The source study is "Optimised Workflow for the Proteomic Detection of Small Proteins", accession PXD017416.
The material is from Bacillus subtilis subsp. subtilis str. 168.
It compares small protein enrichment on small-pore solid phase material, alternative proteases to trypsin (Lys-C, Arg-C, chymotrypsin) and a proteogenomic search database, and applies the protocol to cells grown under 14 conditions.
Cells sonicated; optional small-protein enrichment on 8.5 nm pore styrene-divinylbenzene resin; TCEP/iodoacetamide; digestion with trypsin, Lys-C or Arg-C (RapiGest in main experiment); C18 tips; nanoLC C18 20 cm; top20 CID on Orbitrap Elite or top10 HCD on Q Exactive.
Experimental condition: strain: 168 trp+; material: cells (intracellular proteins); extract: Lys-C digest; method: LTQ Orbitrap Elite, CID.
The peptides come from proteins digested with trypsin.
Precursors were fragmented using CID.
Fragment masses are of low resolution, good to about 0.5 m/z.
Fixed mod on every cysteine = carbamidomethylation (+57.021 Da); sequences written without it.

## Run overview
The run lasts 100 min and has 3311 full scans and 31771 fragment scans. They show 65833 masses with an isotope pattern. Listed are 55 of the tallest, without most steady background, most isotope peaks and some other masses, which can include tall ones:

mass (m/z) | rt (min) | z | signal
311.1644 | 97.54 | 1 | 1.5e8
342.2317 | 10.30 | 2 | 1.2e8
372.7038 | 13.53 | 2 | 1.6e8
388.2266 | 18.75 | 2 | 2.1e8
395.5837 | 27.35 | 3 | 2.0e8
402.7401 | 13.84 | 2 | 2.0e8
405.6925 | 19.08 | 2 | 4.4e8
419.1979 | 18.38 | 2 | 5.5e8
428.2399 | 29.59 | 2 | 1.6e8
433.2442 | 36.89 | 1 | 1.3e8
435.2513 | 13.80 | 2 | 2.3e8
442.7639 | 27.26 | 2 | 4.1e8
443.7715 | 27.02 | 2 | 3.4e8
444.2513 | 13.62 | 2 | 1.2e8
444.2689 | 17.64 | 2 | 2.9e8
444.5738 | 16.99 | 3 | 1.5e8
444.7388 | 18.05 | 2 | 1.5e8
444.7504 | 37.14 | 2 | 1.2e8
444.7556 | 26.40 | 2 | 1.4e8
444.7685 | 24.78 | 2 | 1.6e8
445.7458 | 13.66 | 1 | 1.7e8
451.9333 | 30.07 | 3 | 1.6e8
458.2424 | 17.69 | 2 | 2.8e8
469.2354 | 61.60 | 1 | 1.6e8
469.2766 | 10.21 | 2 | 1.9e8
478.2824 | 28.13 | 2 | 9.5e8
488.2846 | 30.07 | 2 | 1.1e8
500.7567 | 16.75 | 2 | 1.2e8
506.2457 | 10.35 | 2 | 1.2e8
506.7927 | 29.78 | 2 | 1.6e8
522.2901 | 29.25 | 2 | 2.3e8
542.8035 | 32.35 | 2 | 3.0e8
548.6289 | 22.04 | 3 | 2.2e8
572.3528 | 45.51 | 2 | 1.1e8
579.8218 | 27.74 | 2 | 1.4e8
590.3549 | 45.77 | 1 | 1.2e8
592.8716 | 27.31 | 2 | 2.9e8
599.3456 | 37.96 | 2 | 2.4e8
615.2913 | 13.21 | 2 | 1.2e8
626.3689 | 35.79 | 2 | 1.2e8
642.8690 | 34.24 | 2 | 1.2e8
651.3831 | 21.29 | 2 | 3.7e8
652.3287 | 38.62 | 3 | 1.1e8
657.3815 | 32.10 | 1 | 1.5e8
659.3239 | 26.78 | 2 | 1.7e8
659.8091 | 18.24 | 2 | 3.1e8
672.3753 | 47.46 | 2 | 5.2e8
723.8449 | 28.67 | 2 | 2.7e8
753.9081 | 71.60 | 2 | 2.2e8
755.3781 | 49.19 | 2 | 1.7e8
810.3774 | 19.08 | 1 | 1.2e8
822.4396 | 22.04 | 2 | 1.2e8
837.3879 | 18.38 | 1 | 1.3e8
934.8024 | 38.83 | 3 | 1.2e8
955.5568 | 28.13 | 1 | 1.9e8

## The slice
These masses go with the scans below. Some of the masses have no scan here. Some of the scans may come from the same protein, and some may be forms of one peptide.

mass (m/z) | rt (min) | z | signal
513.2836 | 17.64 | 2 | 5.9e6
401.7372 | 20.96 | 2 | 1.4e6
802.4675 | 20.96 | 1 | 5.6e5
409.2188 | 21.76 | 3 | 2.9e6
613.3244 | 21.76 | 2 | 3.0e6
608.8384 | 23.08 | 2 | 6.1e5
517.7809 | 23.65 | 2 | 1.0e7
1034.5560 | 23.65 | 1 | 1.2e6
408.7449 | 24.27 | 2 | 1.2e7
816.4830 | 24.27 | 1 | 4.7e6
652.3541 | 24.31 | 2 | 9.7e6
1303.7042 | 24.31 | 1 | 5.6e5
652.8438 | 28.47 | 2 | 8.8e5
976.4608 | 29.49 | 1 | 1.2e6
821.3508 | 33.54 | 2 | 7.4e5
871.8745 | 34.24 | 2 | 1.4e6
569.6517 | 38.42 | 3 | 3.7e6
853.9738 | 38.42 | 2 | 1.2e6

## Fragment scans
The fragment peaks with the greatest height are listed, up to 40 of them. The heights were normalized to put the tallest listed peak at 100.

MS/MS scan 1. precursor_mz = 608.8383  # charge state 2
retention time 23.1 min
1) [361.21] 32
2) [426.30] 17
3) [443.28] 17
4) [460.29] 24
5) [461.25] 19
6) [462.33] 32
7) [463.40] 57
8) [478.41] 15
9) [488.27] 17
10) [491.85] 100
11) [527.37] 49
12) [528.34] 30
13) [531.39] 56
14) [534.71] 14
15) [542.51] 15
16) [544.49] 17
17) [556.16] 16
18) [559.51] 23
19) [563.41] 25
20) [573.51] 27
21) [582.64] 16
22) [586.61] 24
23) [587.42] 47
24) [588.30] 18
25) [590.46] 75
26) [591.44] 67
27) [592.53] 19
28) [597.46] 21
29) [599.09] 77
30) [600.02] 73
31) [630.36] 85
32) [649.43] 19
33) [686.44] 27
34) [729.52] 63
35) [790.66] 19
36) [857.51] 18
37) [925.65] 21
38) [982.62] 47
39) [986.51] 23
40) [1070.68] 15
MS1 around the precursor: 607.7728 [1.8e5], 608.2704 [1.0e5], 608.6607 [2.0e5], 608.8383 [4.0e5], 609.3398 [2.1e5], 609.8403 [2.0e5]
Proposed peptide: AYGPVVVAQNAK
How sure: very strong
Next best: n/a
Protein: Pyruvate kinase (pyk, P80885)
Matched peaks: 460.29 is y_4, 531.39 is y_5, 630.36 is y_6, 729.52 is y_7, 925.65 is y_9, 463.40 is y_9^2+, 982.62 is y_10, 491.85 is y_10^2+, 573.51 is y_11^2+, 488.27 is b_5, 587.42 is b_6, 686.44 is b_7, 1070.68 is b_11, 443.28 is y_4-NH3, 361.21 is a_4, 857.51 is a_9, 588.30 is b_6 isotope

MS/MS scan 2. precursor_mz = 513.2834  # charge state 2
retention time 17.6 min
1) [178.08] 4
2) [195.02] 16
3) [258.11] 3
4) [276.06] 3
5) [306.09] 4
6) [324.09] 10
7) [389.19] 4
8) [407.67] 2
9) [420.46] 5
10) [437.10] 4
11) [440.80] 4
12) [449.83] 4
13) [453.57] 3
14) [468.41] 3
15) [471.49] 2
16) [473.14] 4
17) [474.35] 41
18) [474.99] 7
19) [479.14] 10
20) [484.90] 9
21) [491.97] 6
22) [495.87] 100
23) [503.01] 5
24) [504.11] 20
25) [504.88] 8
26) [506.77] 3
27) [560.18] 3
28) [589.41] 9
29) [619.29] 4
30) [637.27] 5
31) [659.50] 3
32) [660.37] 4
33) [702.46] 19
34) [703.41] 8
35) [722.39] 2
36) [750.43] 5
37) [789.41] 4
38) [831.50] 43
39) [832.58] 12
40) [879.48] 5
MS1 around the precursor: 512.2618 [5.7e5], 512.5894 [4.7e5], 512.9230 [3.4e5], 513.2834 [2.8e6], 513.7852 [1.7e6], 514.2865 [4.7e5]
Proposed peptide: GHELTVIEK
How sure: very strong
Next best: n/a
Protein: General stress protein 18 (yfkM, P80876)
Matched peaks: 276.06 is y_2, 389.19 is y_3, 589.41 is y_5, 702.46 is y_6, 831.50 is y_7, 484.90 is y_8^2+, 195.02 is b_2, 324.09 is b_3, 437.10 is b_4, 637.27 is b_6, 750.43 is b_7, 879.48 is b_8, 258.11 is y_2-H2O, 178.08 is b_2-NH3, 306.09 is b_3-H2O, 619.29 is b_6-H2O, 722.39 is a_7, 504.11 is precursor-H2O^2+, 703.41 is y_6 isotope, 832.58 is y_7 isotope

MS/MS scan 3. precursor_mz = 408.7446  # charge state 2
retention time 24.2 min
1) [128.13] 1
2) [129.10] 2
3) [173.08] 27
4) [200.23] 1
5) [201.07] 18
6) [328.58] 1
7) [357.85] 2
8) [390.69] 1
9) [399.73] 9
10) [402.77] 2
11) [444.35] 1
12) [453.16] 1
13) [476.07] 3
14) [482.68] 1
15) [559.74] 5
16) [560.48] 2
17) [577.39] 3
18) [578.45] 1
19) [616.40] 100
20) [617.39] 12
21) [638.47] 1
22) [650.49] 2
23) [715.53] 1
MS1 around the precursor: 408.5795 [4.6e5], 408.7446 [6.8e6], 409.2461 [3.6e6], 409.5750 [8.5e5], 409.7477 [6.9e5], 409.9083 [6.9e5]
Proposed peptide: TVGDIIAK
How sure: very strong
Next best: n/a
Protein: Pyruvate kinase (pyk, P80885)
Matched peaks: 616.40 is y_6, 201.07 is b_2, 173.08 is a_2, 399.73 is precursor-H2O^2+, 617.39 is y_6 isotope

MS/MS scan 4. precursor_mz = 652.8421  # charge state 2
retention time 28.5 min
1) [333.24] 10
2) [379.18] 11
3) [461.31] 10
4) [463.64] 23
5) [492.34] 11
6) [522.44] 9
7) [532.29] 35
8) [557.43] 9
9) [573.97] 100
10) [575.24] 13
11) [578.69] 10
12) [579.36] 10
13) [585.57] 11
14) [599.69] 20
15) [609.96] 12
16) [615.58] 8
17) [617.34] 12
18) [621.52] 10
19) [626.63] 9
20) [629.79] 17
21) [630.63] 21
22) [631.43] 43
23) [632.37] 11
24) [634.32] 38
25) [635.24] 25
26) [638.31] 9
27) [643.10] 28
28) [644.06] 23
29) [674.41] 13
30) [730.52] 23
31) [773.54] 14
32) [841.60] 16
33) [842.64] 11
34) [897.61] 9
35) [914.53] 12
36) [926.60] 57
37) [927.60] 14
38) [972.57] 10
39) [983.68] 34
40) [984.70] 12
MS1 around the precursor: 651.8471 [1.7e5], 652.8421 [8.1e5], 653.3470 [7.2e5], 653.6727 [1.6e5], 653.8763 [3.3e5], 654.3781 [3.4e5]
Proposed peptide: SAYGPVVVAQN(deam)AK
How sure: strong
Next best: n/a
Protein: Pyruvate kinase (pyk, P80885)
Matched peaks: 333.24 is y_3, 461.31 is y_4, 532.29 is y_5, 631.43 is y_6, 730.52 is y_7, 926.60 is y_9, 983.68 is y_10, 492.34 is y_10^2+, 573.97 is y_11^2+, 379.18 is b_4, 575.24 is b_6, 674.41 is b_7, 773.54 is b_8, 972.57 is b_10, 557.43 is b_6-H2O, 632.37 is y_6 isotope, 927.60 is y_9 isotope, 984.70 is y_10 isotope

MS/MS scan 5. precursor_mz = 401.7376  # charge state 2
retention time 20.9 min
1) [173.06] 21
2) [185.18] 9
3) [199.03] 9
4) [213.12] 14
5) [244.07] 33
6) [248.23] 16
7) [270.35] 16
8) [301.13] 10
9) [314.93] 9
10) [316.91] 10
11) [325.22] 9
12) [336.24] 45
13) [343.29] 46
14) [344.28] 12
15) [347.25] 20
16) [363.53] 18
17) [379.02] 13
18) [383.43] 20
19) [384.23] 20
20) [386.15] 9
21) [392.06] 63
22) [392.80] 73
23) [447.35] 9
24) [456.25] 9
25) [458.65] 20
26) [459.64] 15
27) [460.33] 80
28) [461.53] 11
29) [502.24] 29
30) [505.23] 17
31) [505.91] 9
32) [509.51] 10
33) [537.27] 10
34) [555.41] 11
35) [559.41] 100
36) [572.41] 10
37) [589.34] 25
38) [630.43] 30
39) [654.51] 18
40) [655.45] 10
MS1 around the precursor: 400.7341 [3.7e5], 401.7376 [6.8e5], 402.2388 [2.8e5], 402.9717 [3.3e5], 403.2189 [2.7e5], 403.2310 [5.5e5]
Proposed peptide: DGAVLVTK
How sure: very strong
Next best: n/a
Protein: Pyruvate kinase (pyk, P80885)
Matched peaks: 248.23 is y_2, 347.25 is y_3, 460.33 is y_4, 559.41 is y_5, 630.43 is y_6, 173.06 is b_2, 244.07 is b_3, 343.29 is b_4, 456.25 is b_5, 555.41 is b_6, 325.22 is b_4-H2O, 537.27 is b_6-H2O, 392.80 is precursor-H2O^2+, 461.53 is y_4 isotope

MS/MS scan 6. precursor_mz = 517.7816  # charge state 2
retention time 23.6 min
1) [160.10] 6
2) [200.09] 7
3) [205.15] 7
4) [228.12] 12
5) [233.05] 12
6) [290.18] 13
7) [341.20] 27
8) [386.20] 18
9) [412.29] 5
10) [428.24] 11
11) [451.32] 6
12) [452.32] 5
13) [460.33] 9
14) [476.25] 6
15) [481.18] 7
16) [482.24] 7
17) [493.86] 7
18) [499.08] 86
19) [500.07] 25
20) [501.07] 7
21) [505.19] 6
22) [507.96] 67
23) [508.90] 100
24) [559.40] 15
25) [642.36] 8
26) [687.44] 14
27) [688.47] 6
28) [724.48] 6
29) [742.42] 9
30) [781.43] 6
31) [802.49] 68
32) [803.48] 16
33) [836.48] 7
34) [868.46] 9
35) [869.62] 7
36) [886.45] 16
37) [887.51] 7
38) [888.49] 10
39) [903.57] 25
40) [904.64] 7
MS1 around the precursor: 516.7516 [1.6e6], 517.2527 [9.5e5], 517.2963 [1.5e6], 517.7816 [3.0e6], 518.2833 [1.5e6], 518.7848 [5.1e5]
Relative to scan 5, this peptide measures about 232.09 Da heavier. The peaks in common include that scan's y_4 and y_5. Moved by the same mass: that scan's b_3 to 476.25 (b_5 here).
Proposed peptide: MTDGAVLVTK
How sure: very strong
Next best: n/a
Protein: Pyruvate kinase (pyk, P80885)
Matched peaks: 460.33 is y_4, 559.40 is y_5, 687.44 is y_7, 802.49 is y_8, 903.57 is y_9, 233.05 is b_2, 476.25 is b_5, 888.49 is b_9, 886.45 is y_9-NH3, 205.15 is a_2, 508.90 is precursor-H2O^2+, 803.48 is y_8 isotope, 887.51 is y_9-NH3 isotope, 904.64 is y_9 isotope

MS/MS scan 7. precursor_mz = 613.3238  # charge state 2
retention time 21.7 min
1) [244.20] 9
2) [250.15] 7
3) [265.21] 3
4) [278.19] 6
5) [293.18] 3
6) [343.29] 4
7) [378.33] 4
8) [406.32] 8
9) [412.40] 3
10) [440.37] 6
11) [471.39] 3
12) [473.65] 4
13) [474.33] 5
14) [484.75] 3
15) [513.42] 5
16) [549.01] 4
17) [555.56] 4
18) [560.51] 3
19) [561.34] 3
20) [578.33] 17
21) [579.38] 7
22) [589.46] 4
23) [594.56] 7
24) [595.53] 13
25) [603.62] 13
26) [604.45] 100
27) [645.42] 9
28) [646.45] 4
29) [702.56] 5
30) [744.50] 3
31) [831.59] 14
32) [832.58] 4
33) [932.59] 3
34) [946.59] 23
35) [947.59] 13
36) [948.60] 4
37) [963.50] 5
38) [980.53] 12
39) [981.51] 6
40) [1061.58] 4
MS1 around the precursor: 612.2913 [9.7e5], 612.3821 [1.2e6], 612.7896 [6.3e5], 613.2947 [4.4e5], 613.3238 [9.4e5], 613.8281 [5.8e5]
Compared with scan 2, the neutral mass is about 200.08 Da heavier. Shared peaks include scan 2's y_5, y_6, y_7 and y_8^2+.
Proposed peptide: EAGHELTVIEK
How sure: very strong
Next best: n/a
Protein: General stress protein 18 (yfkM, P80876)
Matched peaks: 589.46 is y_5, 702.56 is y_6, 831.59 is y_7, 484.75 is y_8^2+, 513.42 is y_9^2+, 549.01 is y_10^2+, 471.39 is y_4-NH3, 932.59 is b_9-H2O, 1061.58 is b_10-H2O, 604.45 is precursor-H2O^2+, 832.58 is y_7 isotope

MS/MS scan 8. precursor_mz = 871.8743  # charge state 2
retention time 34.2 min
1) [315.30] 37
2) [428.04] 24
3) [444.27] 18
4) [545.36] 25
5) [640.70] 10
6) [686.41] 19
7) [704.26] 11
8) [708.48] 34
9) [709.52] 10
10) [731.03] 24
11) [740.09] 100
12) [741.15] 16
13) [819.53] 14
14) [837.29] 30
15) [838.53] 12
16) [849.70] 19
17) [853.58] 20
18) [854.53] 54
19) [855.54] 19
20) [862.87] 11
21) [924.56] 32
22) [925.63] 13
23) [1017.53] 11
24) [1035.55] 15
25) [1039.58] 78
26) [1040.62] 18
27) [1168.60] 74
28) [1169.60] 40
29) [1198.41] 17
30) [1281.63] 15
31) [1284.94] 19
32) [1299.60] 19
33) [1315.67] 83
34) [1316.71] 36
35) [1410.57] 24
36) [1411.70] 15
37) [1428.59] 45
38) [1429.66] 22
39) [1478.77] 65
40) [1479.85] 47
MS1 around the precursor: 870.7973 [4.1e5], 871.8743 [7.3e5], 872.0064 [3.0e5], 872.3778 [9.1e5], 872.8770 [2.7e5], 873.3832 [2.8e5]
Proposed peptide: TYYFEDSEYTEPAK
How sure: very strong
Next best: n/a
Protein: General stress protein 18 (yfkM, P80876)
Matched peaks: 315.30 is y_3, 444.27 is y_4, 545.36 is y_5, 708.48 is y_6, 924.56 is y_8, 1039.58 is y_9, 1168.60 is y_10, 1315.67 is y_11, 1478.77 is y_12, 740.09 is y_12^2+, 704.26 is b_5, 1035.55 is b_8, 1198.41 is b_9, 1299.60 is b_10, 1428.59 is b_11, 731.03 is y_12-H2O^2+, 686.41 is b_5-H2O, 1017.53 is b_8-H2O, 1281.63 is b_10-H2O, 1410.57 is b_11-H2O, 819.53 is b_6 or y_7-H2O, 862.87 is precursor-H2O^2+, 709.52 is y_6 isotope, 925.63 is y_8 isotope, 1040.62 is y_9 isotope, 1169.60 is y_10 isotope, 1316.71 is y_11 isotope, 1411.70 is b_11-H2O isotope, 1429.66 is b_11 isotope, 1479.85 is y_12 isotope

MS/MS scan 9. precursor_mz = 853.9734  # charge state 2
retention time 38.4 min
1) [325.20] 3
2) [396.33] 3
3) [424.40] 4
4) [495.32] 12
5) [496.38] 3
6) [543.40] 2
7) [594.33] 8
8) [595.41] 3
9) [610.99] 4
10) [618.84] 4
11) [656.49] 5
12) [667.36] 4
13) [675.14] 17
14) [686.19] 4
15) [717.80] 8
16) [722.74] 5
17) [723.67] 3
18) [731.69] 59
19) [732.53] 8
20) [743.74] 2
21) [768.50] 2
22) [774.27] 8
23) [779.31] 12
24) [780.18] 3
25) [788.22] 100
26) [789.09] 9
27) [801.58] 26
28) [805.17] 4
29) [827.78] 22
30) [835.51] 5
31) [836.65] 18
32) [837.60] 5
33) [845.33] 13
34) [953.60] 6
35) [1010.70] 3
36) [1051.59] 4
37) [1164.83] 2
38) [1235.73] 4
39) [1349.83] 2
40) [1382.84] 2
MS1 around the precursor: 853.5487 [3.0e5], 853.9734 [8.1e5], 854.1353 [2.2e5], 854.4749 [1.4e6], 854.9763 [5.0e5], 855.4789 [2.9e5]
Proposed peptide: KPVFAICHGPQLLIN
How sure: very strong
Next best: n/a
Protein: General stress protein 18 (yfkM, P80876)
Matched peaks: 1051.59 is y_9, 1164.83 is y_10, 1382.84 is y_12, 325.20 is b_3, 543.40 is b_5, 656.49 is b_6, 953.60 is b_8, 1010.70 is b_9, 675.14 is b_12^2+, 731.69 is b_13^2+, 788.22 is b_14^2+, 845.33 is precursor-H2O^2+

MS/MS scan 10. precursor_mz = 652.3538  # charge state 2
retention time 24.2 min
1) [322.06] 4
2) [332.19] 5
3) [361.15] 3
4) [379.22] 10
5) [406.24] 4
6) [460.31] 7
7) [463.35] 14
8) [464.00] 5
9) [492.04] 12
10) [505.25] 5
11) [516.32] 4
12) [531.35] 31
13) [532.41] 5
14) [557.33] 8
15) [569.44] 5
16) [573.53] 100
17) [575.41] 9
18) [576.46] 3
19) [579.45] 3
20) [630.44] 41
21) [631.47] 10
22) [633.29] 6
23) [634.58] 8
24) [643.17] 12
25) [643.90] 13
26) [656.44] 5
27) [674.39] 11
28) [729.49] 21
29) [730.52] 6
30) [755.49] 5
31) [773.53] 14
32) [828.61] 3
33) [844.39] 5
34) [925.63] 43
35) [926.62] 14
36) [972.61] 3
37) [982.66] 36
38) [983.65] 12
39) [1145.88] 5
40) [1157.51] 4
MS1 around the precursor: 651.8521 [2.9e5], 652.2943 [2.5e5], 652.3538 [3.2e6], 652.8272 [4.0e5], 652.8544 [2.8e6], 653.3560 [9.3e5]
Compared with scan 4, this peptide measures about 0.98 Da lighter. The peaks in common include scan 4's b_4, b_6, b_7, b_8, b_10, y_10^2+ and y_11^2+.
Proposed peptide: SAYGPVVVAQNAK
How sure: very strong
Next best: n/a
Protein: Pyruvate kinase (pyk, P80885)
Matched peaks: 332.19 is y_3, 460.31 is y_4, 531.35 is y_5, 630.44 is y_6, 729.49 is y_7, 828.61 is y_8, 925.63 is y_9, 463.35 is y_9^2+, 982.66 is y_10, 492.04 is y_10^2+, 573.53 is y_11^2+, 322.06 is b_3, 379.22 is b_4, 575.41 is b_6, 674.39 is b_7, 773.53 is b_8, 844.39 is b_9, 972.61 is b_10, 1157.51 is b_12, 361.15 is b_4-H2O, 557.33 is b_6-H2O, 656.44 is b_7-H2O, 755.49 is b_8-H2O, 643.17 is precursor-H2O^2+, 532.41 is y_5 isotope, 576.46 is b_6 isotope, 631.47 is y_6 isotope, 730.52 is y_7 isotope, 926.62 is y_9 isotope, 983.65 is y_10 isotope

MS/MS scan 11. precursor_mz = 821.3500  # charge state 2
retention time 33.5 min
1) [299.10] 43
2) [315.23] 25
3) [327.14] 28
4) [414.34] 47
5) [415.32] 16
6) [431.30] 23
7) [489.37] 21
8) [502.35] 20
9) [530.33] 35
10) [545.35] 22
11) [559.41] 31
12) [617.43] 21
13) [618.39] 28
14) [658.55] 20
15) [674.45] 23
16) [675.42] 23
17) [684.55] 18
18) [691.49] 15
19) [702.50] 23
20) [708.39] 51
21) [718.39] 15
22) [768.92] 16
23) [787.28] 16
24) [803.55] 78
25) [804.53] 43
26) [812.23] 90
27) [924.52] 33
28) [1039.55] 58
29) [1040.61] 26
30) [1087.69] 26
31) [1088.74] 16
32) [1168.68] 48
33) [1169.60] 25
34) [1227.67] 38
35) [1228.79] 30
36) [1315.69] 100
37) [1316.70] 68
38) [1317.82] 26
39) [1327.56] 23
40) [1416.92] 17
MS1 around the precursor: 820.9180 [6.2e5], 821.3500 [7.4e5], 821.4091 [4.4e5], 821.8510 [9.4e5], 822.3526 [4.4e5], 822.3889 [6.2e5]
Compared with scan 8, this peptide measures about 101.05 Da lighter. Recurring here: scan 8's y_3, y_5, y_6, y_8, y_9, y_10 and y_11. Moved by the same mass: that scan's b_11 to 1327.56 (b_10 here).
Proposed peptide: YYFEDSEYTEPAK
How sure: very strong
Next best: n/a
Protein: General stress protein 18 (yfkM, P80876)
Matched peaks: 315.23 is y_3, 545.35 is y_5, 708.39 is y_6, 924.52 is y_8, 1039.55 is y_9, 1168.68 is y_10, 1315.69 is y_11, 658.55 is y_11^2+, 327.14 is b_2, 718.39 is b_5, 1327.56 is b_10, 691.49 is y_6-NH3, 787.28 is b_6-H2O, 299.10 is a_2, 812.23 is precursor-H2O^2+, 1040.61 is y_9 isotope, 1169.60 is y_10 isotope, 1316.70 is y_11 isotope

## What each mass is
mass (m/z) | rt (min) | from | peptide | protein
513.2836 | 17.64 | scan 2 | GHELTVIEK | yfkM
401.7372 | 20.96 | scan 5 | DGAVLVTK | pyk
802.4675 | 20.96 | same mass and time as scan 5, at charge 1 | DGAVLVTK | pyk
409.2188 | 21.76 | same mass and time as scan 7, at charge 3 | EAGHELTVIEK | yfkM
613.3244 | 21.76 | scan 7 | EAGHELTVIEK | yfkM
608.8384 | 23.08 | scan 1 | AYGPVVVAQNAK | pyk
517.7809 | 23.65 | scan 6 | MTDGAVLVTK | pyk
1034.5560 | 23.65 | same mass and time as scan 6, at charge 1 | MTDGAVLVTK | pyk
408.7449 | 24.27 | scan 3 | TVGDIIAK | pyk
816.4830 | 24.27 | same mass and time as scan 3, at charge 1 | TVGDIIAK | pyk
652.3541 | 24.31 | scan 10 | SAYGPVVVAQNAK | pyk
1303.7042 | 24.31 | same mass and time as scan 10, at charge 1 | SAYGPVVVAQNAK | pyk
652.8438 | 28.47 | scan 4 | SAYGPVVVAQN(deam)AK | pyk
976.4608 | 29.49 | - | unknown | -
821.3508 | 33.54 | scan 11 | YYFEDSEYTEPAK | yfkM
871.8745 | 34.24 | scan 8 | TYYFEDSEYTEPAK | yfkM
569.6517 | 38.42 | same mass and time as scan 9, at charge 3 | KPVFAICHGPQLLIN | yfkM
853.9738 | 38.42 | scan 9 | KPVFAICHGPQLLIN | yfkM

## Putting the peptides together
- Scans 1, 3, 4, 5, 6 and 10: 5 peptides of Pyruvate kinase (pyk, P80885). These scans cover residues 471-478, 486-498 and 504-513 of its 585 residues.
- Scans 2, 7, 8, 9 and 11: 5 peptides of General stress protein 18 (yfkM, P80876). These scans cover residues 10-23, 27-37 and 98-112 of its 172 residues.